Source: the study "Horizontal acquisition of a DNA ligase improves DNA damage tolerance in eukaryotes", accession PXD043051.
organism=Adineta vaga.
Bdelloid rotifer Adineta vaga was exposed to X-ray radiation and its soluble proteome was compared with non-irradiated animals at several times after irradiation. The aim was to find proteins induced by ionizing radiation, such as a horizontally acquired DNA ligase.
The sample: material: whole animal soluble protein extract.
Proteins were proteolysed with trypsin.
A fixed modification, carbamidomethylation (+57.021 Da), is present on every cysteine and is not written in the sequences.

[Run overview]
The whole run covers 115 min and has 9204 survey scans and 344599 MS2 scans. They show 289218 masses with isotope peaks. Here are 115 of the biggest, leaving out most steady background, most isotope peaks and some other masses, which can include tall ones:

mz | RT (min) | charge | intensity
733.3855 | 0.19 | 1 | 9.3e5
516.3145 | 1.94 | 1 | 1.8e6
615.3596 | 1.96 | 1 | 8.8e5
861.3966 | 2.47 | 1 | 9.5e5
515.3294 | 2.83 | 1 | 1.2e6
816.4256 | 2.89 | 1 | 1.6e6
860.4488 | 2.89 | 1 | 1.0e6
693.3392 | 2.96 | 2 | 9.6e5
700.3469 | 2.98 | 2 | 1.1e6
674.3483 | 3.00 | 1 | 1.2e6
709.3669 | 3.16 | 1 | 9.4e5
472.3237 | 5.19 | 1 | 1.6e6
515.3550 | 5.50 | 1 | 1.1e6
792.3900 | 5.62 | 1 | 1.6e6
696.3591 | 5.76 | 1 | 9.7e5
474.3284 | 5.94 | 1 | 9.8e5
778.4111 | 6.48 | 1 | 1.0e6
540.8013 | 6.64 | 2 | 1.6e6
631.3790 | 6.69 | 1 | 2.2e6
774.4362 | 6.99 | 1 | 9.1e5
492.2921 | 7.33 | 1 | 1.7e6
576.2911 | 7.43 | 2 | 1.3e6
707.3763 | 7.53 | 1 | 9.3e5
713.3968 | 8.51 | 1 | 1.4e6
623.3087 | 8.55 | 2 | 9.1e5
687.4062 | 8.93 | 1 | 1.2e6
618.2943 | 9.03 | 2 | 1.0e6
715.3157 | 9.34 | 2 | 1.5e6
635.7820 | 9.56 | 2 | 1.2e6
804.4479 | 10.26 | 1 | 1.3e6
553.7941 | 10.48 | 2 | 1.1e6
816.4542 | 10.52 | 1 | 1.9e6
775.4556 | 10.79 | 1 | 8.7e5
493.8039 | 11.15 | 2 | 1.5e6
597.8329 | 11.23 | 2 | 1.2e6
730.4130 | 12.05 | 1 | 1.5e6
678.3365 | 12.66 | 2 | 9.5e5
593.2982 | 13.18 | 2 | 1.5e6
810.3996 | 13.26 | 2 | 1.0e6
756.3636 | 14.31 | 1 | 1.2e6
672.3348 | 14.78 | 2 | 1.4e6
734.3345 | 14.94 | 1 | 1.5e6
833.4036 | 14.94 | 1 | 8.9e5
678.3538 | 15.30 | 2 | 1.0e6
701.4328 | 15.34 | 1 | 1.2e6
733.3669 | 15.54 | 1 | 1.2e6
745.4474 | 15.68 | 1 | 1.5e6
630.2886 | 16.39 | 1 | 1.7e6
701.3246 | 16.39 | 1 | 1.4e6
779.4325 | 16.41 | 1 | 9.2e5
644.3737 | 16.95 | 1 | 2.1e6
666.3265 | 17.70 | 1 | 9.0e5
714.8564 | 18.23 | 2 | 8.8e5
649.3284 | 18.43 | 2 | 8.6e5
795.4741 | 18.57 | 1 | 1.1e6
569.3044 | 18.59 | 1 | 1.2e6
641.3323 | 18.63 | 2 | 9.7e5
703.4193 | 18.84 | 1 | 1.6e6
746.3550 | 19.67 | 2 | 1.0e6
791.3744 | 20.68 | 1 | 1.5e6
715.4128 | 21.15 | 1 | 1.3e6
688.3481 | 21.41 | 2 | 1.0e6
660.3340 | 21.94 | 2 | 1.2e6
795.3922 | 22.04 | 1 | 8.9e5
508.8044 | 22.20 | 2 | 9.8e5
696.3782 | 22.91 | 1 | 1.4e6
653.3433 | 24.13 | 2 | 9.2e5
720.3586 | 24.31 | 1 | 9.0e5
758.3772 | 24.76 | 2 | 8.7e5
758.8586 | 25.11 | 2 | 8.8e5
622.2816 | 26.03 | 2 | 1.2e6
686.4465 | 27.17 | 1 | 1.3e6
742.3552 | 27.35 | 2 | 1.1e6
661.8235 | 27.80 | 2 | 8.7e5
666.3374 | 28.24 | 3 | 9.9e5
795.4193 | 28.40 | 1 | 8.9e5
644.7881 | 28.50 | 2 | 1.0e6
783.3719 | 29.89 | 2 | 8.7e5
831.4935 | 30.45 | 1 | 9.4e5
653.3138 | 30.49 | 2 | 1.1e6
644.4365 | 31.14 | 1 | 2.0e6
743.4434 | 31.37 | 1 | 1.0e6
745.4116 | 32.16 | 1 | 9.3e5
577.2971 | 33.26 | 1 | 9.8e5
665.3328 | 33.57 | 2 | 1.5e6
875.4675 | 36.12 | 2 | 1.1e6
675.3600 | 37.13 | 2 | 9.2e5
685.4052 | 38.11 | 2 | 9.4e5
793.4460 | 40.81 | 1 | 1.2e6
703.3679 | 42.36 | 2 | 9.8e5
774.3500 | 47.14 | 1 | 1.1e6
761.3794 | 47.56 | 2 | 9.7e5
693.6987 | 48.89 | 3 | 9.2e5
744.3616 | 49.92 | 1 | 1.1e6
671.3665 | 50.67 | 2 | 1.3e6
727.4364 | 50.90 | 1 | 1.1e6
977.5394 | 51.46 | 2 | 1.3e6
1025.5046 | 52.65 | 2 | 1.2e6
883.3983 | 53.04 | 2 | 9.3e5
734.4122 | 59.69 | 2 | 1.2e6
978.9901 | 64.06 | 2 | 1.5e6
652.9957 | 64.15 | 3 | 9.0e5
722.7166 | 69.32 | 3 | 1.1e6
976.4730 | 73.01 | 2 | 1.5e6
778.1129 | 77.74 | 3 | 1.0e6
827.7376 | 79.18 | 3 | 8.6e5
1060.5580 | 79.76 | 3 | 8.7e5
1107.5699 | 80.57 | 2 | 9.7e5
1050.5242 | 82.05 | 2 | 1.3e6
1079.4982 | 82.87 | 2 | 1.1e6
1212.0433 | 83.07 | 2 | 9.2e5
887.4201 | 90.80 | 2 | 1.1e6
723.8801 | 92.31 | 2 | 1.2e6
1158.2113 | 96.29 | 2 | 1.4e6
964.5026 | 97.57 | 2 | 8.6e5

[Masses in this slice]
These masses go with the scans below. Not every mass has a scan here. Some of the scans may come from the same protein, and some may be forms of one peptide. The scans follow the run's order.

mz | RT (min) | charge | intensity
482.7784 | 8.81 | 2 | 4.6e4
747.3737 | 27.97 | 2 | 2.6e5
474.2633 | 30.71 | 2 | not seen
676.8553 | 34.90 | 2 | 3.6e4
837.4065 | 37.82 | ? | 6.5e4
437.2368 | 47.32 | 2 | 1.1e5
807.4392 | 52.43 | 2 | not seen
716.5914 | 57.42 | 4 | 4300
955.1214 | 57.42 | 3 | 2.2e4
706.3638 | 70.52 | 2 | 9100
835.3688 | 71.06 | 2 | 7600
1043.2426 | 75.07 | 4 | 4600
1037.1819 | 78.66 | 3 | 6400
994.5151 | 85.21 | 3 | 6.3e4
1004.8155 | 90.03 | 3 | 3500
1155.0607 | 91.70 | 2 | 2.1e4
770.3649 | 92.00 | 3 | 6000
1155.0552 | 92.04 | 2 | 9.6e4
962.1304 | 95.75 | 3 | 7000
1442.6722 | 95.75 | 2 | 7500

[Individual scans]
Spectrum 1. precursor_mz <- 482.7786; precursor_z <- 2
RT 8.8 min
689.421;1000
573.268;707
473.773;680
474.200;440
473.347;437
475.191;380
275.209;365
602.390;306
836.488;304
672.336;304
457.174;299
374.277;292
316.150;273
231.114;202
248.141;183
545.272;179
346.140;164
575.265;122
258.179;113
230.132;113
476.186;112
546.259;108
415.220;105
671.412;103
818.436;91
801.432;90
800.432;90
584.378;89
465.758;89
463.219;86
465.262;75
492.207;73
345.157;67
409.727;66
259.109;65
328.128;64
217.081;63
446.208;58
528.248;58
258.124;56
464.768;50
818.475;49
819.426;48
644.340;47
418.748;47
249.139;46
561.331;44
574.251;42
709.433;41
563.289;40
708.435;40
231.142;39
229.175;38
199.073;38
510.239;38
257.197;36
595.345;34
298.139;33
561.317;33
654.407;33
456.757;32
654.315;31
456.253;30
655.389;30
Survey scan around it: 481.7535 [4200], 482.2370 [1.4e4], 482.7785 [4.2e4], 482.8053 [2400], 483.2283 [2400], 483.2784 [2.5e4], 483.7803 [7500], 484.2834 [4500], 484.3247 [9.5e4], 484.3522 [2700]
First choice: QFSEVVKK
P(correct): 0.99
Source protein: Phosphoglycerate kinase (XAT740_LOCUS7479, A0A813YW28, Adineta ricciae)
Fragment assignments: internal-SE-H2O 199.073, internal-SE 217.081, a(2)+ 248.141, y(2)-H2O+ 257.197, b(2)-H2O+ 258.124, y(2)-NH3+ 258.179, b(2)-NH3+ 259.109, y(2)+ 275.209, internal-SEV-H2O 298.139, internal-SEV 316.150, b(3)-H2O+ 345.157, b(3)-NH3+ 346.140, y(3)+ 374.277, b(7)++ 409.727, internal-SEVV 415.220, y(7)++ 418.748, internal-FSEV 463.219, y(4)+ 473.347, p-H2O++ 473.773, b(4)-H2O+ 474.200, b(4)+ 492.207, b(5)-H2O+ 573.268, b(5)-NH3+ 574.251, y(5)-H2O+ 584.378, y(5)+ 602.390, y(6)-H2O+ 671.412, b(6)-H2O+ 672.336, y(6)+ 689.421, b(7)-H2O+ 800.432, b(7)-H2O+ iso1 801.432, b(7)+ 818.436, y(7)-H2O+ 818.475, y(7)+ 836.488

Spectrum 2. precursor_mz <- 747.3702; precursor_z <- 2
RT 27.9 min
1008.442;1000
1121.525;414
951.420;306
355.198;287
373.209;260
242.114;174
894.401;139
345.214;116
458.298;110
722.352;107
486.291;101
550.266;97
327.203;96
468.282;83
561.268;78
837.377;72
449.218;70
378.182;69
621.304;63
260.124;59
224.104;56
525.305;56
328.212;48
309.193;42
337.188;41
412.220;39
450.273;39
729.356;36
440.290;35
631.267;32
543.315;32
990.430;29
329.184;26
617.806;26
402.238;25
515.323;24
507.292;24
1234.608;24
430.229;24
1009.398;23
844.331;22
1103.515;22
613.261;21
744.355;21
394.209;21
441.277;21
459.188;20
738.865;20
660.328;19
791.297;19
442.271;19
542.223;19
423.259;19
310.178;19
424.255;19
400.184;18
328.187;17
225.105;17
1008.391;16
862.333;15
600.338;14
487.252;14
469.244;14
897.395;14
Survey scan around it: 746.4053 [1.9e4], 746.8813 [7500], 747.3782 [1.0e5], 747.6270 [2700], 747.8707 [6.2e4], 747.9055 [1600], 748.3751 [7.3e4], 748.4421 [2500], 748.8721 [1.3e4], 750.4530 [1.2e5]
First choice: GTTIIGGGDTATACAK
P(correct): 0.99
Source protein: Phosphoglycerate kinase (XAT740_LOCUS7479, A0A813YW28, Adineta ricciae)
Fragment assignments: b(3)-H2O+ 242.114, b(3)+ 260.124, a(4)+ 345.214, b(4)-H2O+ 355.198, b(4)+ 373.209, y(3)+ 378.182, y(4)+ 449.218, a(5)+ 458.298, b(5)-H2O+ 468.282, b(5)+ 486.291, a(6)+ 515.323, b(6)-H2O+ 525.305, b(6)+ 543.315, y(5)+ 550.266, y(12)++ 561.268, b(7)+ 600.338, y(13)++ 617.806, y(6)+ 621.304, y(7)+ 722.352, y(8)+ 837.377, y(9)+ 894.401, y(10)+ 951.420, y(11)-H2O+ 990.430, y(11)+ 1008.442, y(12)-H2O+ 1103.515, y(12)+ 1121.525, y(13)+ 1234.608

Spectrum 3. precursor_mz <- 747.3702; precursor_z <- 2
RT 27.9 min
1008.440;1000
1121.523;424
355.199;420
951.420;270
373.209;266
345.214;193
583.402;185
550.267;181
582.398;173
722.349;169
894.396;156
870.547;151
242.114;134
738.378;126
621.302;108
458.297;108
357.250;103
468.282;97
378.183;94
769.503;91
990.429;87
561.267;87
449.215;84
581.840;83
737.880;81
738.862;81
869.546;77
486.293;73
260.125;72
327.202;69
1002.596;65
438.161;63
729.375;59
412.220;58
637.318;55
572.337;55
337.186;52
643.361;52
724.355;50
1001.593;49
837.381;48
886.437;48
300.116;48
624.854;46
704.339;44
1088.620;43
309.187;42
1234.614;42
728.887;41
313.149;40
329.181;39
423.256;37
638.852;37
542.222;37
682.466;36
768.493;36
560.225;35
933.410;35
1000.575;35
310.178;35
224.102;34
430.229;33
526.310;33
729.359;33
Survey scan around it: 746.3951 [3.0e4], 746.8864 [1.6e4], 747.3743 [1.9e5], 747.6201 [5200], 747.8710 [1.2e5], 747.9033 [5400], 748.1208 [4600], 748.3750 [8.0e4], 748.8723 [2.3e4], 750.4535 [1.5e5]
The same precursor as scan 2 and at about the same time. Shared peaks include scan 2's y(7)+, y(8)+, y(9)+, y(10)+, y(11)+, y(12)+, y(12)++ and y(13)+.
First choice: GTTIIGGGDTATACAK
P(correct): 0.99
Source protein: Phosphoglycerate kinase (XAT740_LOCUS7479, A0A813YW28, Adineta ricciae)
Fragment assignments: b(3)-H2O+ 242.114, b(3)+ 260.125, a(4)+ 345.214, b(4)-H2O+ 355.199, b(4)+ 373.209, y(3)+ 378.183, y(4)+ 449.215, a(5)+ 458.297, b(5)-H2O+ 468.282, b(5)+ 486.293, y(5)+ 550.267, y(12)++ 561.267, y(6)+ 621.302, y(7)-H2O+ 704.339, y(7)+ 722.349, p-NH3++ 738.862, y(8)+ 837.381, y(9)+ 894.396, y(10)-H2O+ 933.410, y(10)+ 951.420, y(11)-H2O+ 990.429, y(11)+ 1008.440, y(12)+ 1121.523, y(13)+ 1234.614

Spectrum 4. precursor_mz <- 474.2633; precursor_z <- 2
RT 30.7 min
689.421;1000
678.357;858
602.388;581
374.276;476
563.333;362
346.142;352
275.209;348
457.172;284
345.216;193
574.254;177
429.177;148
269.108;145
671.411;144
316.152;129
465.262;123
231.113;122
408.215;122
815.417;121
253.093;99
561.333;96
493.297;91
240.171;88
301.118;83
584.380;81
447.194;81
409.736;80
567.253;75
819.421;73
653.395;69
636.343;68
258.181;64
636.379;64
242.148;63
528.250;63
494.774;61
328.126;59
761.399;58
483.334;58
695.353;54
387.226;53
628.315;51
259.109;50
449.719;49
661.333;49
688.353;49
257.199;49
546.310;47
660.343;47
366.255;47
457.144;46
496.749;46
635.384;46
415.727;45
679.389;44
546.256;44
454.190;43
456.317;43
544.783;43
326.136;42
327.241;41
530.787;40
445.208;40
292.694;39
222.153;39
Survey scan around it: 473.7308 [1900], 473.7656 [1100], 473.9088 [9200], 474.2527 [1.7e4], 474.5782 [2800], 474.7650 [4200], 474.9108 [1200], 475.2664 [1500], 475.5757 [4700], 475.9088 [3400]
Against scan 1, the neutral mass is about 17.03 Da lighter. Recurring here: scan 1's y(2)+, y(3)+, y(5)+ and y(6)+.
First choice: (pyro)-QFSEVVKK
P(correct): 0.90
Source protein: Phosphoglycerate kinase (XAT740_LOCUS7479, A0A813YW28, Adineta ricciae)
Fragment assignments: a(2)+ 231.113, y(2)-H2O+ 257.199, y(2)-NH3+ 258.181, b(2)+ 259.109, y(2)+ 275.209, y(5)-H2O++ 292.694, internal-SEV 316.152, internal-VVK 327.241, b(3)-H2O+ 328.126, y(6)++ 345.216, b(3)+ 346.142, y(3)+ 374.276, y(4)-NH3+ 456.317, b(4)-H2O+ 457.172, p-H2O++ 465.262, a(5)+ 546.256, b(5)+ 574.254, y(5)-H2O+ 584.380, y(5)+ 602.388, y(6)-H2O+ 671.411, y(6)+ 689.421

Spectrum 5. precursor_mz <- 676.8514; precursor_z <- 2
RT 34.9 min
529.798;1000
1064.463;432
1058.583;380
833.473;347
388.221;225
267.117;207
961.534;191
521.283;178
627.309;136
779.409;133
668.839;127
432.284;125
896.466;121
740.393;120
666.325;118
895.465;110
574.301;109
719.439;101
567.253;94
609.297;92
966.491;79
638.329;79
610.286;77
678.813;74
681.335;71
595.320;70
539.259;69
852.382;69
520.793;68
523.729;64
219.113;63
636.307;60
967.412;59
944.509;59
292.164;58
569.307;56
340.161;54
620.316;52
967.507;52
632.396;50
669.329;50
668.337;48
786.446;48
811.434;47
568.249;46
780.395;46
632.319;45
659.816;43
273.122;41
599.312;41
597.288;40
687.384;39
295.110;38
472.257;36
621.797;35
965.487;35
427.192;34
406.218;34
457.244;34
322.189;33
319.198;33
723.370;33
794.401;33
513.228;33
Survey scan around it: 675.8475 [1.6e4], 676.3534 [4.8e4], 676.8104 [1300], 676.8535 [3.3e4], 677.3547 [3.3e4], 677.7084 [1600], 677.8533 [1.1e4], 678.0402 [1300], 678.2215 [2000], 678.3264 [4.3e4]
First choice: YMPQNSSLIATK
P(correct): 0.99
Source protein: Histone-binding protein RBBP4-like N-terminal domain-containing protein (IZO911_LOCUS44739, A0A818MA30, Adineta steineri)
Fragment assignments: a(2)+ 267.117, b(2)+ 295.110, y(3)+ 319.198, internal-PQN 340.161, internal-PQNS 427.192, y(4)+ 432.284, y(9)-H2O++ 472.257, y(10)-H2O++ 520.793, y(10)-NH3++ 521.283, y(10)++ 529.798, y(11)++ 595.320, internal-PQNSSL 627.309, y(6)+ 632.396, p-NH3++ 668.337, y(7)+ 719.439, y(8)+ 833.473, y(9)-NH3+ 944.509, y(9)+ 961.534, y(10)+ 1058.583

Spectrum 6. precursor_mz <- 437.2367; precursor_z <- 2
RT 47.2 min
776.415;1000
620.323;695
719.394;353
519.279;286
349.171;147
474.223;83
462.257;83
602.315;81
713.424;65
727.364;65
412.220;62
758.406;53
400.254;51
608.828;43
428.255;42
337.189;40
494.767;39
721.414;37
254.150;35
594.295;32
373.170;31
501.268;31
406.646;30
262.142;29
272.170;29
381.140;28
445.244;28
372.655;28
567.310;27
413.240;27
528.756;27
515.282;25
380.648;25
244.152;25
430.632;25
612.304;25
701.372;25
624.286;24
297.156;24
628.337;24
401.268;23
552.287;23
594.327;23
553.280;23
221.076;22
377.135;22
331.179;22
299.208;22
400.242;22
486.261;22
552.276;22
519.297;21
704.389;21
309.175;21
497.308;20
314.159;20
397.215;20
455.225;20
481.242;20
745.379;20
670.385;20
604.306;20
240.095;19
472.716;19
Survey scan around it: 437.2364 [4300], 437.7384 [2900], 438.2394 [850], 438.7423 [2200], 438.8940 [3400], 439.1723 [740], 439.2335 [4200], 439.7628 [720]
First choice: PGVTGLSDK
P(correct): 0.99
Source protein: Phosphoglycerate kinase (XAT740_LOCUS7479, A0A813YW28, Adineta ricciae)
Fragment assignments: b(3)+ 254.150, y(2)+ 262.142, b(4)-H2O+ 337.189, y(3)+ 349.171, internal-GLSD 373.170, b(5)+ 412.220, y(4)+ 462.257, y(5)-H2O+ 501.268, y(5)+ 519.279, b(7)-H2O+ 594.327, y(6)-H2O+ 602.315, y(6)+ 620.323, y(7)+ 719.394, b(8)+ 727.364, y(8)-H2O+ 758.406, y(8)+ 776.415

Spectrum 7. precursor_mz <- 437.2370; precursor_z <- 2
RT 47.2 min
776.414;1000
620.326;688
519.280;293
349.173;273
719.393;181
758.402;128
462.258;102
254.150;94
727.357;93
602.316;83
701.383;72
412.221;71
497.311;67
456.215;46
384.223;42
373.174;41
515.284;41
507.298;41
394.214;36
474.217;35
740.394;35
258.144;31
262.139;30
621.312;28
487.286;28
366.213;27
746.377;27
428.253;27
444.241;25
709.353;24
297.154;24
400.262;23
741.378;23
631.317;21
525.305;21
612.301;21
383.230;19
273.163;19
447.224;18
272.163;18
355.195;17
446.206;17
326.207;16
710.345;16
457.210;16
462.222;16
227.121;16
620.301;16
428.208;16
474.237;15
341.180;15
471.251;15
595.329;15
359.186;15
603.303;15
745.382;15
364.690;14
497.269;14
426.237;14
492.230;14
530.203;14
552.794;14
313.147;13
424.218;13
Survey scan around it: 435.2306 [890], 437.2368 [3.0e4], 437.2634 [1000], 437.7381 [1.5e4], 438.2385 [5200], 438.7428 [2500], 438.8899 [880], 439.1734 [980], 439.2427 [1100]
Same precursor as scan 6 and at about the same time. The peaks in common include that scan's b(8)+, y(2)+, y(3)+, y(4)+, y(5)+, y(6)+, y(7)+ and y(8)+.
First choice: PGVTGLSDK
P(correct): 0.99
Source protein: Phosphoglycerate kinase (XAT740_LOCUS7479, A0A813YW28, Adineta ricciae)
Fragment assignments: b(3)+ 254.150, internal-GVT 258.144, y(2)+ 262.139, internal-TGL 272.163, y(3)+ 349.173, b(4)+ 355.195, internal-GLSD 373.174, a(5)+ 384.223, b(5)-H2O+ 394.214, b(5)+ 412.221, y(4)-H2O+ 444.241, y(4)+ 462.258, a(6)+ 497.311, b(6)-H2O+ 507.298, y(5)+ 519.280, b(6)+ 525.305, y(6)-H2O+ 602.316, y(6)-NH3+ 603.303, y(6)+ 620.326, y(7)-H2O+ 701.383, b(8)-H2O+ 709.353, y(7)+ 719.393, b(8)+ 727.357, y(8)-H2O+ 758.402, y(8)+ 776.414

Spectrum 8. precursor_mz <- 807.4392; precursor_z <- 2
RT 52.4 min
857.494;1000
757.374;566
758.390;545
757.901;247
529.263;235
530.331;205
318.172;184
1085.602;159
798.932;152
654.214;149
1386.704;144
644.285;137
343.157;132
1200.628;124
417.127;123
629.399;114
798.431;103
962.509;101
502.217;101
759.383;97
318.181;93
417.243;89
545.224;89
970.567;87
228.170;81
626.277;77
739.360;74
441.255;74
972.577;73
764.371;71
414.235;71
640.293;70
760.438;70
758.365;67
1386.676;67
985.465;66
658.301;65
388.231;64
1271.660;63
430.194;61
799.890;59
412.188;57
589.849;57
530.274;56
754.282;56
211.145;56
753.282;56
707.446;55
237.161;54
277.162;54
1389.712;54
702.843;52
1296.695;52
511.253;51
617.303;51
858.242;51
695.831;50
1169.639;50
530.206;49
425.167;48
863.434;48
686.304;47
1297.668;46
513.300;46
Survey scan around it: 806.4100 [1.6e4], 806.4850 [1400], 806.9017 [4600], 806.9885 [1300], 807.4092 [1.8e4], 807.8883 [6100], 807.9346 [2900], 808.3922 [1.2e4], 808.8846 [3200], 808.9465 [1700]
First choice: VKDADDIPMVLVGNK
P(correct): 0.99
Source protein: small monomeric GTPase (EDS130_LOCUS426, A0A813MLL9, Adineta ricciae)
Fragment assignments: b(2)-NH3+ 211.145, b(2)+ 228.170, y(3)+ 318.181, b(4)+ 414.235, internal-DADD 417.127, y(4)+ 417.243, internal-KDAD 430.194, internal-IPMV 441.255, b(5)-H2O+ 511.253, y(5)-NH3+ 513.300, b(5)+ 529.263, y(5)+ 530.331, b(6)-H2O+ 626.277, y(6)+ 629.399, b(6)+ 644.285, b(7)-H2O+ 739.360, b(7)+ 757.374, y(14)++ 757.901, y(7)+ 760.438, p-H2O++ 798.431, p-NH3++ 798.932, y(8)+ 857.494, y(9)+ 970.567, b(9)+ 985.465, y(10)+ 1085.602, y(11)+ 1200.628, y(12)+ 1271.660, b(12)+ 1296.695, y(13)+ 1386.704

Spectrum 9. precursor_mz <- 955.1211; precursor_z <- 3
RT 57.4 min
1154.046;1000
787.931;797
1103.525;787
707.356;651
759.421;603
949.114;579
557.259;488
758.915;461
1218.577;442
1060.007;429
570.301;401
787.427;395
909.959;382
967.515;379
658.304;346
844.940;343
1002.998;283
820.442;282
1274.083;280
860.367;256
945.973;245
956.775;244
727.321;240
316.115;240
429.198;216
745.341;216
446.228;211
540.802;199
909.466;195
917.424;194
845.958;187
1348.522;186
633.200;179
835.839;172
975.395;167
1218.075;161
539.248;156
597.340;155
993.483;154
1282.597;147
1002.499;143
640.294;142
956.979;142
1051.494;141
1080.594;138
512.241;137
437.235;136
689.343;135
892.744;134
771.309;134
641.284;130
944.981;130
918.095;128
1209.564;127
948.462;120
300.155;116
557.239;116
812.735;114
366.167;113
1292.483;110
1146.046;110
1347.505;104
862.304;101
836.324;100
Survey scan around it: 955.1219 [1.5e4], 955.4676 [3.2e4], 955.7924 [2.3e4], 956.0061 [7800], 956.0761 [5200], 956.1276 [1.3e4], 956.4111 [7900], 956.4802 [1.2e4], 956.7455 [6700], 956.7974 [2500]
First choice: IGEEQTSDDAEDGPPELLFIHGGHTAK
P(correct): 0.99
Source protein: Histone-binding protein RBBP4-like N-terminal domain-containing protein (IZO911_LOCUS44739, A0A818MA30, Adineta steineri)
Fragment assignments: b(3)+ 300.155, internal-GEE 316.115, b(4)+ 429.198, b(5)-H2O+ 539.248, y(10)++ 540.802, b(5)+ 557.259, y(6)+ 570.301, y(11)++ 597.340, b(6)-H2O+ 640.294, b(6)-NH3+ 641.284, b(6)+ 658.304, y(7)-H2O+ 689.343, y(7)+ 707.356, b(7)-H2O+ 727.321, b(7)+ 745.341, y(14)++ 758.915, y(14)++ iso1 759.421, y(15)++ 787.427, y(8)+ 820.442, y(16)++ 844.940, b(8)+ 860.367, y(17)++ 909.466, y(17)++ iso1 909.959, y(26)+++ 917.424, y(18)++ 944.981, p-H2O+++ 949.114, y(9)+ 967.515, b(9)+ 975.395, y(19)-H2O++ 993.483, y(19)++ 1002.499, y(19)++ iso1 1002.998, y(20)-NH3++ 1051.494, y(20)++ 1060.007, y(10)+ 1080.594, y(21)++ 1103.525, y(22)++ 1154.046, y(23)-NH3++ 1209.564, y(23)++ 1218.075, y(23)++ iso1 1218.577, y(24)-NH3++ 1274.083, y(24)++ 1282.597, b(13)+ 1347.505

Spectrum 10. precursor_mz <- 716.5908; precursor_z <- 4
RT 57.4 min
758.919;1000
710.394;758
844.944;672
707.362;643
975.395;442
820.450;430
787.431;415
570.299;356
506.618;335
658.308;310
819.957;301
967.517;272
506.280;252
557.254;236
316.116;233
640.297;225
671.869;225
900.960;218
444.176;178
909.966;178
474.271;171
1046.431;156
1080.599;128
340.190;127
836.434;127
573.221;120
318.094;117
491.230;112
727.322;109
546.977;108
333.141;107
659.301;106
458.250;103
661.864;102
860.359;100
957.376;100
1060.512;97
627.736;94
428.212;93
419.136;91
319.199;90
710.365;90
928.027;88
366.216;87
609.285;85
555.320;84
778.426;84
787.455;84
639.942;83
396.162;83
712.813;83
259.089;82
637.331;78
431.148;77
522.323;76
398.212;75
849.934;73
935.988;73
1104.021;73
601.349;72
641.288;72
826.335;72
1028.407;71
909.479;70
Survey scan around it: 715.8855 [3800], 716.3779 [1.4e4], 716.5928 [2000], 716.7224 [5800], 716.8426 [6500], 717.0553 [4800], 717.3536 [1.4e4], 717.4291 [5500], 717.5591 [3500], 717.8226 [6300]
Same neutral mass as scan 9, at another charge and at about the same time. Recurring here: that scan's y(6)+, y(7)+, y(8)+, y(9)+, y(10)+, y(14)++, y(15)++ and y(16)++.
First choice: IGEEQTSDDAEDGPPELLFIHGGHTAK
P(correct): 0.99
Source protein: Histone-binding protein RBBP4-like N-terminal domain-containing protein (IZO911_LOCUS44739, A0A818MA30, Adineta steineri)
Fragment assignments: internal-GEE 316.116, internal-SDD 318.094, y(3)+ 319.199, internal-PEL 340.190, internal-GEEQ 444.176, y(14)+++ 506.280, y(14)+++ iso1 506.618, b(5)+ 557.254, y(6)+ 570.299, b(6)-H2O+ 640.297, b(6)+ 658.308, y(12)++ 661.864, y(7)+ 707.362, y(13)++ 710.394, b(7)-H2O+ 727.322, y(14)++ 758.919, y(15)-H2O++ 778.426, y(15)++ 787.431, y(8)+ 820.450, y(16)-NH3++ 836.434, y(16)++ 844.944, b(8)+ 860.359, y(17)-NH3++ 900.960, y(18)-H2O++ 935.988, b(9)-H2O+ 957.376, y(9)+ 967.517, b(9)+ 975.395, b(10)+ 1046.431, y(10)+ 1080.599

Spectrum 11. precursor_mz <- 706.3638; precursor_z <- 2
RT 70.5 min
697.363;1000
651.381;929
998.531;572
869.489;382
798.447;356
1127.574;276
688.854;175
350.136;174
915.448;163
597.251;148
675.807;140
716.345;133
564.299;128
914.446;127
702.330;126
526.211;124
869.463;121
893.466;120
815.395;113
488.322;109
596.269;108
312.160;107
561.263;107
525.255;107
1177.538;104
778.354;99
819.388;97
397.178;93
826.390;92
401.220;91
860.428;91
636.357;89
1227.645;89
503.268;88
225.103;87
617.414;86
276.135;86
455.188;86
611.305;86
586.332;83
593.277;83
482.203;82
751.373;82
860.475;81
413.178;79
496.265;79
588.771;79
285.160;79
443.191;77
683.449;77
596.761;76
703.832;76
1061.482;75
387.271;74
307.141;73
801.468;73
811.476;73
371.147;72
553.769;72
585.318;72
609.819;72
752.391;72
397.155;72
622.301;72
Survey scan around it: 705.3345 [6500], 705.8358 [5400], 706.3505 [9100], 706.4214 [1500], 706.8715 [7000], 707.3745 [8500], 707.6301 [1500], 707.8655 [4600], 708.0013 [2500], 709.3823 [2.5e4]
First choice: QGVEEAFYTLVR
P(correct): 0.99
Source protein: small monomeric GTPase (EDS130_LOCUS426, A0A813MLL9, Adineta ricciae)
Fragment assignments: b(3)+ 285.160, y(3)+ 387.271, b(4)-NH3+ 397.178, y(4)+ 488.322, b(5)-NH3+ 526.211, y(9)++ 564.299, b(6)-H2O+ 596.269, b(6)-NH3+ 597.251, y(5)+ 651.381, p-H2O++ 697.363, y(6)+ 798.447, y(7)+ 869.489, y(8)+ 998.531, y(9)+ 1127.574

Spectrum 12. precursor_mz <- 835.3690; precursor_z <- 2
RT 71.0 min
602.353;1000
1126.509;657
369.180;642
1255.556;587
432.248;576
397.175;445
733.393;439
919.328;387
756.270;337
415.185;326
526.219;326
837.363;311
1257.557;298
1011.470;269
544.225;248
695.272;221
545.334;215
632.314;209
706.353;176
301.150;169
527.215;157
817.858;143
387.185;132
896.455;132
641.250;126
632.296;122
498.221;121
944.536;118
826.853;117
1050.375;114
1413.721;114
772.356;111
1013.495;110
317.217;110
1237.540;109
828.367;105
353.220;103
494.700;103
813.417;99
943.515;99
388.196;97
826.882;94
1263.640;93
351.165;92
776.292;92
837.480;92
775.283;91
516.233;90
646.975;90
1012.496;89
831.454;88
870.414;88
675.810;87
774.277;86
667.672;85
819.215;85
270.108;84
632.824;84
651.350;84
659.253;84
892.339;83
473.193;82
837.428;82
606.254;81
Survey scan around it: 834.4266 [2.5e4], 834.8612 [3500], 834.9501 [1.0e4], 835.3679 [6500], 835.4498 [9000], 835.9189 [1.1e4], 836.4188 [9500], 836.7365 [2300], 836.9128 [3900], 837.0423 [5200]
First choice: ES(fo)GIEDDYMGLDIGK
P(correct): 0.80
Source protein: Phosphoglycerate kinase (XAT740_LOCUS7479, A0A813YW28, Adineta ricciae), if the peptide is right
Fragment assignments: y(3)+ 317.217, a(4)+ 387.185, b(4)-H2O+ 397.175, b(4)+ 415.185, y(4)+ 432.248, a(5)+ 516.233, b(5)-H2O+ 526.219, b(5)+ 544.225, y(5)+ 545.334, y(6)+ 602.353, b(6)-H2O+ 641.250, b(6)+ 659.253, y(12)-H2O++ 675.810, y(7)+ 733.393, b(7)-H2O+ 756.270, b(7)+ 774.277, p-NH3++ 826.853, y(8)+ 896.455, b(8)-H2O+ 919.328, y(9)+ 1011.470, b(9)-H2O+ 1050.375, y(10)+ 1126.509, y(11)-H2O+ 1237.540, y(11)+ 1255.556

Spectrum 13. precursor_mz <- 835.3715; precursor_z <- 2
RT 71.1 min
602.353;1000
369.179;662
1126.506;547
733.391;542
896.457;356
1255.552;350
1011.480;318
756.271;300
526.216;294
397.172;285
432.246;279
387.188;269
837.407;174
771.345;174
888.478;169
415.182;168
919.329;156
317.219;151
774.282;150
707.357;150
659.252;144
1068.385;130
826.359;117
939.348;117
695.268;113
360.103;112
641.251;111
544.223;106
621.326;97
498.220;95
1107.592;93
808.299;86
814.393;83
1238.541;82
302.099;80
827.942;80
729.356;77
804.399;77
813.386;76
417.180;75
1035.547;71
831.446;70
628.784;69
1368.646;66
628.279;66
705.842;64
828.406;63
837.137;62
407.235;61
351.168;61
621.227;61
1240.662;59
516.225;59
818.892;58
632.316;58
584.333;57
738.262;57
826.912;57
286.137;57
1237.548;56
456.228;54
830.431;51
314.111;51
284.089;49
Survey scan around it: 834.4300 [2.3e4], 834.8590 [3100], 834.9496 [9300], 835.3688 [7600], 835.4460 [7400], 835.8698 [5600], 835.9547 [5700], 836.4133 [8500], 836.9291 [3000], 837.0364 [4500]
First choice: ES(fo)GIEDDYMGLDIGK
P(correct): 0.80
Other contenders: (fo)-ESGIEDDYMGLDIGK 0.05
Positional isomers that this scan does not fully resolve.
Source protein: Phosphoglycerate kinase (XAT740_LOCUS7479, A0A813YW28, Adineta ricciae)
Fragment assignments for the leading candidate: b(3)-H2O+ 284.089, b(3)+ 302.099, y(3)+ 317.219, internal-EDD 360.103, a(4)+ 387.188, b(4)-H2O+ 397.172, b(4)+ 415.182, internal-MGLD 417.180, y(4)+ 432.246, b(5)-H2O+ 526.216, b(5)+ 544.223, y(6)+ 602.353, y(11)++ 628.279, y(11)++ iso1 628.784, b(6)+ 659.252, y(7)+ 733.391, b(7)-H2O+ 756.271, b(7)+ 774.282, p-H2O++ 826.359, y(8)+ 896.457, b(8)-H2O+ 919.329, y(9)+ 1011.480, b(9)+ 1068.385, y(10)+ 1126.506, y(11)-H2O+ 1237.548, y(11)-H2O+ iso1 1238.541, y(11)+ 1255.552, y(12)+ 1368.646

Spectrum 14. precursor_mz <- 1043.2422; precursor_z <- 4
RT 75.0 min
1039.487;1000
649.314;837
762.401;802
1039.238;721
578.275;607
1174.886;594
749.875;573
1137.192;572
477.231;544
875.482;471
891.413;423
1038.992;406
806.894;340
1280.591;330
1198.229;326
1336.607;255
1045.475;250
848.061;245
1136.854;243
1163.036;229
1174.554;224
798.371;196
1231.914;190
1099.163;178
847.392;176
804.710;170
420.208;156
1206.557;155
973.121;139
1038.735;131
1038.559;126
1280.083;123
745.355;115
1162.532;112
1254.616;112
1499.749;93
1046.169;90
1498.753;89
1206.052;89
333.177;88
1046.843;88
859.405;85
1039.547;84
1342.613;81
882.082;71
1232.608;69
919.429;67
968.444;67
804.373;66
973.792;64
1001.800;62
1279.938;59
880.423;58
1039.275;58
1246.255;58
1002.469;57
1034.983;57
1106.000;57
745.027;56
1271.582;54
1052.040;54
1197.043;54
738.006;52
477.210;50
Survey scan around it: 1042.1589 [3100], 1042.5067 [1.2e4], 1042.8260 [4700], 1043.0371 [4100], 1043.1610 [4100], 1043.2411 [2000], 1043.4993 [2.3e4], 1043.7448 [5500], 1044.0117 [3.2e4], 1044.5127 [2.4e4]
First choice: SSNYTKPSHVVDAHNAEVNCLSFNPFSEYILATGSADK
P(correct): 0.90
Source protein: Histone-binding protein RBBP4-like N-terminal domain-containing protein (IZO911_LOCUS44739, A0A818MA30, Adineta steineri)
Fragment assignments: y(3)+ 333.177, y(4)+ 420.208, y(5)+ 477.231, y(6)+ 578.275, y(7)+ 649.314, y(14)++ 749.875, y(8)+ 762.401, y(15)-NH3++ 798.371, b(22)+++ 804.373, b(22)+++ iso1 804.710, y(15)++ 806.894, b(8)-H2O+ 847.392, y(9)+ 875.482, y(16)++ 880.423, b(24)+++ 891.413, b(17)++ 919.429, b(27)+++ 1001.800, b(9)+ 1002.469, y(10)+ 1038.559, p-H2O++++ 1038.735, p-NH3++++ 1038.992, p-NH3++++ iso1 1039.238, p-NH3++++ iso2 1039.487, b(29)+++ 1099.163, b(20)++ 1106.000, b(30)+++ 1136.854, b(30)+++ iso1 1137.192, b(21)++ 1162.532, b(21)++ iso1 1163.036, b(31)+++ 1174.554, b(31)+++ iso1 1174.886, b(22)-H2O++ 1197.043, b(32)+++ 1198.229, b(22)++ 1206.052, b(22)++ iso1 1206.557, b(33)+++ 1231.914, y(12)+ 1254.616, b(35)+++ 1279.938, b(24)++ 1336.607, y(14)+ 1498.753, y(14)+ iso1 1499.749

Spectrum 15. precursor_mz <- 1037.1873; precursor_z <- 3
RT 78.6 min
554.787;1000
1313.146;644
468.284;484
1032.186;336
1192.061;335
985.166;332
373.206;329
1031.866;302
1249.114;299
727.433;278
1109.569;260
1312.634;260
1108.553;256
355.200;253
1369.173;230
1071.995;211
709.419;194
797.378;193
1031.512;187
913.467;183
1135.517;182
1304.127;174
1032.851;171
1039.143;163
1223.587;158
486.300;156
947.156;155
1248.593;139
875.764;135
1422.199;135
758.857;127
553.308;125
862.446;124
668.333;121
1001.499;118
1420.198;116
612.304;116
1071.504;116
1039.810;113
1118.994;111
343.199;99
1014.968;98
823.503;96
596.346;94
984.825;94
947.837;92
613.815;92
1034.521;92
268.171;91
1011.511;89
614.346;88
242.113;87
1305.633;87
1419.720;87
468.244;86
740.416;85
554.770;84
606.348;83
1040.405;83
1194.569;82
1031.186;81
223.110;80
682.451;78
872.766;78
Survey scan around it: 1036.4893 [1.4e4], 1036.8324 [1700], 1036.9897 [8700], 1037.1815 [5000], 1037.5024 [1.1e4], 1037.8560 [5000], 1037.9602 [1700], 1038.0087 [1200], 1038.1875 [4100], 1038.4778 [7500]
First choice: SALTIQLIQNHFIDEYDPTIEDSYRK
P(correct): 0.99
Source protein: small monomeric GTPase (EDS130_LOCUS426, A0A813MLL9, Adineta ricciae)
Fragment assignments: internal-TIQ 343.199, b(4)-H2O+ 355.200, b(4)+ 373.206, b(5)-H2O+ 468.284, y(4)+ 553.308, y(9)++ 554.787, b(6)-H2O+ 596.346, y(10)++ 612.304, b(6)+ 614.346, y(5)+ 668.333, b(7)-H2O+ 709.419, b(7)+ 727.433, b(13)++ 740.416, y(6)+ 797.378, b(8)-NH3+ 823.503, b(15)++ 862.446, b(17)++ 1001.499, y(8)+ 1011.511, p-H2O+++ 1031.186, p-NH3+++ 1031.512, y(17)++ 1071.504, y(9)+ 1108.553, y(18)++ 1135.517, y(19)++ 1192.061, y(10)+ 1223.587, y(20)++ 1248.593, y(21)-NH3++ 1304.127, y(21)++ 1312.634, y(21)++ iso1 1313.146, y(22)++ 1369.173, y(23)++ 1419.720

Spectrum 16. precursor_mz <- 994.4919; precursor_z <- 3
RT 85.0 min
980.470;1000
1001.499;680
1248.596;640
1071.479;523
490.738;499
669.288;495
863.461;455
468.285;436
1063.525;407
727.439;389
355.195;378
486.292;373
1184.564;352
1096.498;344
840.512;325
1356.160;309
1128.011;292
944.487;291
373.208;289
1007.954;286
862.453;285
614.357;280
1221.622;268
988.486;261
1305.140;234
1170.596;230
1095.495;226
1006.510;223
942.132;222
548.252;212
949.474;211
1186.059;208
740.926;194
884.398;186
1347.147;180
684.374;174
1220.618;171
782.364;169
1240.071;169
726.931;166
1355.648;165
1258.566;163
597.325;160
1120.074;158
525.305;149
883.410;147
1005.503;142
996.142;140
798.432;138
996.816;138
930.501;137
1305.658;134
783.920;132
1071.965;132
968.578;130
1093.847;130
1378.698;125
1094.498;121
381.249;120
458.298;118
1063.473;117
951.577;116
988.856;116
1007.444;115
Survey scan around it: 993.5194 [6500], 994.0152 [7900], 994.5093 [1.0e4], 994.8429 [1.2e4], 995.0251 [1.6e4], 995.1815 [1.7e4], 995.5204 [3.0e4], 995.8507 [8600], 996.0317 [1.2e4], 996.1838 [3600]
Against scan 15, the neutral mass is about 128.09 Da lighter. The peaks in common include that scan's b(4)+, b(6)+, b(7)+, b(15)++ and b(17)++. Shifted by that mass, divided by the ion's charge: that scan's y(6)+ to 669.288 (y(5)+ here), y(8)+ to 883.410 (y(7)+ here), y(9)+ to 980.470 (y(8)+ here), y(9)++ to 490.738 (y(8)++ here), y(10)+ to 1095.495 (y(9)+ here).
First choice: SALTIQLIQNHFIDEYDPTIEDSYR
P(correct): 0.99
Source protein: small monomeric GTPase (EDS130_LOCUS426, A0A813MLL9, Adineta ricciae)
Fragment assignments: b(4)-H2O+ 355.195, b(4)+ 373.208, a(5)+ 458.298, b(5)-H2O+ 468.285, b(5)+ 486.292, y(8)++ 490.738, y(9)++ 548.252, b(6)-NH3+ 597.325, b(6)+ 614.357, y(5)+ 669.288, b(7)+ 727.439, y(6)+ 782.364, b(8)+ 840.512, b(15)++ 862.453, y(7)+ 883.410, b(9)+ 968.578, y(8)+ 980.470, p-H2O+++ 988.486, b(17)++ 1001.499, y(16)++ 1007.444, y(17)++ 1071.479, y(9)+ 1095.495, y(18)++ 1128.011, y(19)++ 1184.564, b(21)++ 1221.622, y(20)-NH3++ 1240.071, y(20)++ 1248.596, y(10)+ 1258.566, y(21)++ 1305.140, y(22)-NH3++ 1347.147, y(22)++ 1355.648, y(22)++ iso1 1356.160

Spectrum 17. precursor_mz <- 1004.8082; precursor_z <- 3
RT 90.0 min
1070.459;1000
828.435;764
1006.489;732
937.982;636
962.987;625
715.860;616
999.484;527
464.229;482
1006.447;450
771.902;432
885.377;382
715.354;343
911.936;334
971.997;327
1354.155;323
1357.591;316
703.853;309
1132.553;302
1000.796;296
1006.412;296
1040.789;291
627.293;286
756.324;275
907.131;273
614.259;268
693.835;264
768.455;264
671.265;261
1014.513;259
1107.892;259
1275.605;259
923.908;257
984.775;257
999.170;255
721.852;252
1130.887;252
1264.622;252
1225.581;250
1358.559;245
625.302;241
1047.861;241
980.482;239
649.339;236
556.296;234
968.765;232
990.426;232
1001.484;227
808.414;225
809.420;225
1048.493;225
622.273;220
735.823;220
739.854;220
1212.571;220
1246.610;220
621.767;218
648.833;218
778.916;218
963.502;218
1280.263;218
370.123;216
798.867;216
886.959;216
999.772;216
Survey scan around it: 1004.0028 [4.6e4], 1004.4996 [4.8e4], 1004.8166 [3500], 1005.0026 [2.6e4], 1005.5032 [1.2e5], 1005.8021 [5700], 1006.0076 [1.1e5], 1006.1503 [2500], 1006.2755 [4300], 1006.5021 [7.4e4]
First choice: KQAVVDGETCLLDILDTAGQEEYSAMR
P(correct): 0.90
Source protein: small monomeric GTPase (EDS130_LOCUS426, A0A813MLL9, Adineta ricciae)
Fragment assignments: y(4)+ 464.229, y(11)++ 621.767, y(11)++ iso1 622.273, y(5)+ 627.293, b(12)-H2O++ 648.833, b(12)-NH3++ 649.339, b(13)++ 715.354, y(13)++ 735.823, y(6)+ 756.324, b(14)++ 771.902, b(8)-H2O+ 809.420, b(15)++ 828.435, y(7)+ 885.377, y(17)++ 962.987, b(18)++ 971.997, y(9)+ 1070.459, b(25)++ 1354.155, y(12)+ 1357.591

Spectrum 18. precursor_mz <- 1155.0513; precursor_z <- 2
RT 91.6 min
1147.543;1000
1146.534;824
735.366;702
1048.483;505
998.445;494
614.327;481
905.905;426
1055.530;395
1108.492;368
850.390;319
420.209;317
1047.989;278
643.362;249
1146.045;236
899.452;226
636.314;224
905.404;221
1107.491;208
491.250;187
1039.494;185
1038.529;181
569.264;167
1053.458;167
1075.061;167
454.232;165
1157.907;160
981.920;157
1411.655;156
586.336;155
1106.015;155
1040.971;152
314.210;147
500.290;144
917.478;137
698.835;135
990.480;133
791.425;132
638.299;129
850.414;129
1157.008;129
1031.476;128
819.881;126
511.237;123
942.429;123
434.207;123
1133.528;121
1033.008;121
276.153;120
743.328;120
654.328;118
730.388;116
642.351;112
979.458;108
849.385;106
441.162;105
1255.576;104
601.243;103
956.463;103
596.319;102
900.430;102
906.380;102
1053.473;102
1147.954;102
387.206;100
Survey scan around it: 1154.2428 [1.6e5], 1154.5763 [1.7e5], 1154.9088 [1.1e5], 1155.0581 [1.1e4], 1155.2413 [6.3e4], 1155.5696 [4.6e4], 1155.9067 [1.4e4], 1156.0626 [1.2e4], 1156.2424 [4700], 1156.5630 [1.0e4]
First choice: TIVWNGPMGVFEQDPFASGTK(fo)
P(correct): 0.70
Other contenders: TIVWNGPMGVFEQDPFASGT(fo)K 0.15
Positional isomers that this scan does not fully resolve.
Source protein: Phosphoglycerate kinase (XAT740_LOCUS7479, A0A813YW28, Adineta ricciae)
Fragment assignments for the leading candidate: y(2)+ 276.153, b(3)+ 314.210, y(4)+ 420.209, y(5)+ 491.250, b(4)+ 500.290, a(5)+ 586.336, b(5)-H2O+ 596.319, b(5)+ 614.327, b(6)-NH3+ 654.328, y(7)+ 735.366, y(15)++ 819.881, y(8)+ 850.390, b(8)+ 899.452, y(17)++ 905.404, y(17)++ iso1 905.905, b(9)+ 956.463, y(18)++ 998.445, y(19)++ 1047.989, y(19)++ iso1 1048.483, b(10)+ 1055.530, y(10)+ 1107.491, p-H2O++ 1146.045, p-NH3++ 1146.534

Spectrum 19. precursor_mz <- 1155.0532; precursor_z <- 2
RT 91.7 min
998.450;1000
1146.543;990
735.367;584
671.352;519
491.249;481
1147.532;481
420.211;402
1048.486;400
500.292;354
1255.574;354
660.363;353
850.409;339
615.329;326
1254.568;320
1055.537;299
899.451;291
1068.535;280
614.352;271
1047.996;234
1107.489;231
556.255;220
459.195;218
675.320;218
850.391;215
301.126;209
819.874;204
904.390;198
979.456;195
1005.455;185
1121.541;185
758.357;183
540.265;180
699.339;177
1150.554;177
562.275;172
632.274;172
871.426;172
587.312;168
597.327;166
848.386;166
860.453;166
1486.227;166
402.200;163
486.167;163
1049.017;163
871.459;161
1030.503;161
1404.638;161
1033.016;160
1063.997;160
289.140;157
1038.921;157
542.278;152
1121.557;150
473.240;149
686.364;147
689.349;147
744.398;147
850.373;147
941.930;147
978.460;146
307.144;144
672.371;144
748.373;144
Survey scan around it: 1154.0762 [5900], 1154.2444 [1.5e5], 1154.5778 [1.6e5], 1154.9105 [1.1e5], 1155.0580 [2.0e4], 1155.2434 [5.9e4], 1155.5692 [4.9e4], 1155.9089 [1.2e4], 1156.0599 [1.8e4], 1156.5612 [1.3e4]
First choice: TIVWNGPMGVFEQDPFASGTK(fo)
P(correct): 0.70
Other contenders: TIVWNGPMGVFEQDPFAS(fo)GTK 0.10; TIVWNGPMGVFEQDPFASGT(fo)K 0.10
Positional isomers that this scan does not fully resolve.
Source protein: Phosphoglycerate kinase (XAT740_LOCUS7479, A0A813YW28, Adineta ricciae)
Fragment assignments for the leading candidate: y(4)-H2O+ 402.200, y(4)+ 420.211, y(5)-H2O+ 473.240, y(5)+ 491.249, b(4)+ 500.292, b(6)+ 671.352, y(7)+ 735.367, y(15)++ 819.874, y(16)++ 848.386, y(8)+ 850.391, b(8)+ 899.451, y(9)+ 978.460, y(18)++ 998.450, y(19)++ 1047.996, b(10)+ 1055.537, y(10)+ 1107.489, p-NH3++ 1146.543, y(11)+ 1254.568, y(11)+ iso1 1255.574

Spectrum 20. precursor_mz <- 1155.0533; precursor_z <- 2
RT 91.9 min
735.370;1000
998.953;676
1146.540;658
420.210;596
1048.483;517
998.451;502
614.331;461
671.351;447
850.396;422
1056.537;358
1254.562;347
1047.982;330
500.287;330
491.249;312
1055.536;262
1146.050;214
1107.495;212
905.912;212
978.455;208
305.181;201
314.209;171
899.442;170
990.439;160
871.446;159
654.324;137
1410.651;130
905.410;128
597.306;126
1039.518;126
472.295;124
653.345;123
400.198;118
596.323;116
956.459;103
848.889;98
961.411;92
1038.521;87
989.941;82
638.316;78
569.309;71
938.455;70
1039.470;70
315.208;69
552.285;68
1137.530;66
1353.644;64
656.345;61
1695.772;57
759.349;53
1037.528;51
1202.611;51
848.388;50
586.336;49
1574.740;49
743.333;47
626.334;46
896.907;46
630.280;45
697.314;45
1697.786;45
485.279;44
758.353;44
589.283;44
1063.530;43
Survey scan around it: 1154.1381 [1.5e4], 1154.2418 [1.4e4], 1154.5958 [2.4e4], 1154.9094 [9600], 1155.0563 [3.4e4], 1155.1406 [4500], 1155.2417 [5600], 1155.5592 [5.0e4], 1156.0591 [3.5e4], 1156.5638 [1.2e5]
First choice: TIVWNGPMGVFEQDPFAS(fo)GTK
P(correct): 0.85
Source protein: Phosphoglycerate kinase (XAT740_LOCUS7479, A0A813YW28, Adineta ricciae)
Fragment assignments: y(3)+ 305.181, b(3)+ 314.209, internal-VWN 400.198, y(4)+ 420.210, a(4)+ 472.295, y(5)+ 491.249, b(4)+ 500.287, a(5)+ 586.336, b(5)-H2O+ 596.323, b(5)-NH3+ 597.306, b(5)+ 614.331, y(6)+ 638.316, b(6)-H2O+ 653.345, b(6)-NH3+ 654.324, b(6)+ 671.351, y(13)-NH3++ 697.314, y(7)+ 735.370, y(16)++ 848.388, y(16)++ iso1 848.889, y(8)+ 850.396, a(8)+ 871.446, y(17)-NH3++ 896.907, b(8)+ 899.442, y(17)++ 905.410, y(17)++ iso1 905.912, b(9)-H2O+ 938.455, b(9)+ 956.459, y(9)+ 978.455, y(18)-NH3++ 989.941, y(18)-NH3++ iso1 990.439, y(18)++ 998.451, y(18)++ iso1 998.953, b(10)-H2O+ 1037.528, b(10)-NH3+ 1038.521, y(19)-NH3++ 1039.470, y(19)++ 1047.982, y(19)++ iso1 1048.483, b(10)+ 1055.536, y(10)+ 1107.495, p-H2O++ 1146.050, p-NH3++ 1146.540, b(11)+ 1202.611, y(11)+ 1254.562, y(12)+ 1353.644, y(13)+ 1410.651, b(14)+ 1574.740, y(16)+ 1695.772

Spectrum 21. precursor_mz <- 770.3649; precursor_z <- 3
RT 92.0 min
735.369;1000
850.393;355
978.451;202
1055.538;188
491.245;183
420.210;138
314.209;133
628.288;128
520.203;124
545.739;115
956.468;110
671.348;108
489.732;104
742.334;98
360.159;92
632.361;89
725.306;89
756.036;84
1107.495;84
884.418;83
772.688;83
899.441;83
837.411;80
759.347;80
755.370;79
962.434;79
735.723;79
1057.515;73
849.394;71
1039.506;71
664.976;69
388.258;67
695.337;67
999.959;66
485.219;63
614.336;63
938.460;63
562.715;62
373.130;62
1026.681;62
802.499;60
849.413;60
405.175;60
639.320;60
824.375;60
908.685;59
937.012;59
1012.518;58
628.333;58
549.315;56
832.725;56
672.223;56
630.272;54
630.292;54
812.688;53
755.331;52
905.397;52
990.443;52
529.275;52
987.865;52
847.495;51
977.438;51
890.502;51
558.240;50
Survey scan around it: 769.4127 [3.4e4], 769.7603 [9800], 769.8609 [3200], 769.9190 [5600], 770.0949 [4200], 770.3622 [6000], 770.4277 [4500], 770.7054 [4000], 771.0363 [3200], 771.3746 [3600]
The same neutral mass as scan 20, in a different charge state and at about the same time. Shared peaks include scan 20's b(10)+, y(4)+, y(5)+, y(7)+, y(8)+, y(9)+, y(10)+ and y(17)++.
First choice: TIVWNGPMGVFEQDPFAS(fo)GTK
P(correct): 0.50
Other contenders: TIVWNGPMGVFEQDPFASGT(fo)K 0.35
Positional isomers that this scan does not fully resolve.
Source protein: Phosphoglycerate kinase (XAT740_LOCUS7479, A0A813YW28, Adineta ricciae)
Fragment assignments for the leading candidate: b(3)+ 314.209, internal-DPF 360.159, internal-FEQ 405.175, y(4)+ 420.210, y(9)++ 489.732, y(5)+ 491.245, internal-FEQD 520.203, y(10)-NH3++ 545.739, b(5)+ 614.336, b(6)+ 671.348, y(7)+ 735.369, y(8)+ 850.393, b(8)+ 899.441, y(17)++ 905.397, b(9)-H2O+ 938.460, b(9)+ 956.468, y(9)+ 978.451, b(10)+ 1055.538, y(10)+ 1107.495

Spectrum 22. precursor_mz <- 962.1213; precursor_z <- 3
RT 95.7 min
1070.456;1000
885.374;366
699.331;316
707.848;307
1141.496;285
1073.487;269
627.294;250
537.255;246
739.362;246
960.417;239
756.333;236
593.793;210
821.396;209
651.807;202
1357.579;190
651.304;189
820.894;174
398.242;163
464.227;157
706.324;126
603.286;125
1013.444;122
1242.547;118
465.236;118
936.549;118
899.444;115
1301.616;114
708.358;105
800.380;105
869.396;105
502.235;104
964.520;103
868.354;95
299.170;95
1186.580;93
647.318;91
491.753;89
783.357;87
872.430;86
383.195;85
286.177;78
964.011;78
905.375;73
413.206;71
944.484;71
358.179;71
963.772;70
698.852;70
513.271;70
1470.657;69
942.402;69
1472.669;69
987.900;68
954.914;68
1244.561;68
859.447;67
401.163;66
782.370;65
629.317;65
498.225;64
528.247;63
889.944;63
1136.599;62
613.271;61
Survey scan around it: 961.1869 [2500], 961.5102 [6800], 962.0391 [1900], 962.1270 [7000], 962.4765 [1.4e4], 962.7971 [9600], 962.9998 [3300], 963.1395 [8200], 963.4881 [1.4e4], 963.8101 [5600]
Compared with scan 17, this peptide measures about 128.06 Da lighter. The peaks in common include that scan's y(4)+, y(5)+, y(6)+, y(7)+, y(9)+ and y(12)+.
First choice: QAVVDGETCLLDILDTAGQEEYSAMR
P(correct): 0.98
Source protein: small monomeric GTPase (EDS130_LOCUS426, A0A813MLL9, Adineta ricciae)
Fragment assignments: b(3)+ 299.170, b(4)+ 398.242, y(4)+ 464.227, y(8)-H2O++ 498.225, internal-CLLD 502.235, b(5)+ 513.271, y(11)-NH3++ 613.271, y(5)+ 627.294, b(7)+ 699.331, y(6)+ 756.333, b(8)-H2O+ 782.370, b(8)-NH3+ 783.357, b(8)+ 800.380, y(7)-NH3+ 868.354, y(7)+ 885.374, b(9)-H2O+ 942.402, b(9)+ 960.417, y(8)+ 1013.444, y(9)+ 1070.456, b(10)+ 1073.487, y(10)+ 1141.496, b(11)+ 1186.580, y(11)+ 1242.547, b(12)+ 1301.616, y(12)+ 1357.579, y(13)+ 1470.657

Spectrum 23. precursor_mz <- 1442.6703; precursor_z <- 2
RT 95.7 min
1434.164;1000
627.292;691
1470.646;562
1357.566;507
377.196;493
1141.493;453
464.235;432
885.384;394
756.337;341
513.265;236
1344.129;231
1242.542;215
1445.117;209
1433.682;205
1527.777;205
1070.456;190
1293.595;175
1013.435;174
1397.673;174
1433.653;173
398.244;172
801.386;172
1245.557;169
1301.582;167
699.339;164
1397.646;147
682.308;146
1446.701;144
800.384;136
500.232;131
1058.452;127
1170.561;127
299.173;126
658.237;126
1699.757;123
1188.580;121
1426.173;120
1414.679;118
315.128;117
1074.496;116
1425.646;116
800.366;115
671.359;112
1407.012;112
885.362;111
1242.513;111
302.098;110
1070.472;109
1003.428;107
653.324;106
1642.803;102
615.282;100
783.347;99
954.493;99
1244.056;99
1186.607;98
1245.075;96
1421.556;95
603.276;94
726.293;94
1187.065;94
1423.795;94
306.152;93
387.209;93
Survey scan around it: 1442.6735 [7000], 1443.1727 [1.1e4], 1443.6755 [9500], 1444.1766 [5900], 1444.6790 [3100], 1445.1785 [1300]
The same neutral mass as scan 22, in a different charge state and at about the same time. Recurring here: that scan's y(6)+, y(7)+, y(8)+, y(9)+, y(10)+, y(11)+, y(12)+ and y(13)+.
First choice: QAVVDGETCLLDILDTAGQEEYSAMR
P(correct): 0.99
Source protein: small monomeric GTPase (EDS130_LOCUS426, A0A813MLL9, Adineta ricciae)
Fragment assignments: b(3)+ 299.173, internal-DGE 302.098, internal-GQE 315.128, y(3)+ 377.196, internal-CLL 387.209, b(4)+ 398.244, y(4)+ 464.235, b(5)+ 513.265, y(5)+ 627.292, b(7)-NH3+ 682.308, b(7)+ 699.339, y(6)+ 756.337, b(8)-NH3+ 783.347, b(8)+ 800.384, y(7)+ 885.384, y(8)+ 1013.435, y(9)+ 1070.456, y(10)+ 1141.493, y(11)+ 1242.542, y(22)++ 1244.056, y(23)++ 1293.595, b(12)+ 1301.582, y(12)+ 1357.566, b(13)-NH3+ 1397.673, b(13)+ 1414.679, p-H2O++ 1433.653, p-NH3++ 1434.164, y(13)+ 1470.646, b(14)+ 1527.777, b(15)+ 1642.803

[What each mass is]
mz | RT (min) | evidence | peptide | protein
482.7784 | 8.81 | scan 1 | QFSEVVKK | Phosphoglycerate kinase (A0A813YW28)
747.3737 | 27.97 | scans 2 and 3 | GTTIIGGGDTATACAK | Phosphoglycerate kinase (A0A813YW28)
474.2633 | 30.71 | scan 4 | (pyro)-QFSEVVKK | Phosphoglycerate kinase (A0A813YW28)
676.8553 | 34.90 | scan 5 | YMPQNSSLIATK | Histone-binding protein RBBP4-like N-terminal domain-containing protein (A0A818MA30)
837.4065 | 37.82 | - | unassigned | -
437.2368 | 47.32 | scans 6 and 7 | PGVTGLSDK | Phosphoglycerate kinase (A0A813YW28)
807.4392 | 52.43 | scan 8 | VKDADDIPMVLVGNK | small monomeric GTPase (A0A813MLL9)
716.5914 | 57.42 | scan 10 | IGEEQTSDDAEDGPPELLFIHGGHTAK | Histone-binding protein RBBP4-like N-terminal domain-containing protein (A0A818MA30)
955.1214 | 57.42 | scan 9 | IGEEQTSDDAEDGPPELLFIHGGHTAK | Histone-binding protein RBBP4-like N-terminal domain-containing protein (A0A818MA30)
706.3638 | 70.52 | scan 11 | QGVEEAFYTLVR | small monomeric GTPase (A0A813MLL9)
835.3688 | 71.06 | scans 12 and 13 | ES(fo)GIEDDYMGLDIGK (uncertain) | Phosphoglycerate kinase (A0A813YW28), if the peptide is right
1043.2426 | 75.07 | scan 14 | SSNYTKPSHVVDAHNAEVNCLSFNPFSEYILATGSADK | Histone-binding protein RBBP4-like N-terminal domain-containing protein (A0A818MA30)
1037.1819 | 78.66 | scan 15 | SALTIQLIQNHFIDEYDPTIEDSYRK | small monomeric GTPase (A0A813MLL9)
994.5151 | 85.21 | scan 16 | SALTIQLIQNHFIDEYDPTIEDSYR | small monomeric GTPase (A0A813MLL9)
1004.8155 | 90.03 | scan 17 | KQAVVDGETCLLDILDTAGQEEYSAMR | small monomeric GTPase (A0A813MLL9)
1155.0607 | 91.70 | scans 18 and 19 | TIVWNGPMGVFEQDPFASGTK(fo) (site uncertain) | Phosphoglycerate kinase (A0A813YW28)
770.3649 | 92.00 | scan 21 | TIVWNGPMGVFEQDPFAS(fo)GTK (site uncertain) | Phosphoglycerate kinase (A0A813YW28)
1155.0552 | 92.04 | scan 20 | TIVWNGPMGVFEQDPFAS(fo)GTK | Phosphoglycerate kinase (A0A813YW28)
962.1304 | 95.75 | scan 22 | QAVVDGETCLLDILDTAGQEEYSAMR | small monomeric GTPase (A0A813MLL9)
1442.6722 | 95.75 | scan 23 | QAVVDGETCLLDILDTAGQEEYSAMR | small monomeric GTPase (A0A813MLL9)

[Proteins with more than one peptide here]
- Scans 1, 2, 3, 4, 6, 7, 13, 18, 19, 20 and 21: 5 peptides of Phosphoglycerate kinase (XAT740_LOCUS7479, A0A813YW28, Adineta ricciae). These scans cover residues 311-325, 330-337, 340-360, 374-389 and 416-424 of its 427 residues. Scan 12 may belong here too.
- Scans 5, 9, 10 and 14: 3 peptides of Histone-binding protein RBBP4-like N-terminal domain-containing protein (IZO911_LOCUS44739, A0A818MA30, Adineta steineri). These scans cover residues 130-141, 262-299 and 353-379 of its 425 residues.
- Scans 8, 11, 15, 16, 17, 22 and 23: 6 peptides of small monomeric GTPase (EDS130_LOCUS426, A0A813MLL9, Adineta ricciae). These scans cover residues 42-93, 128-142 and 175-186 of its 236 residues.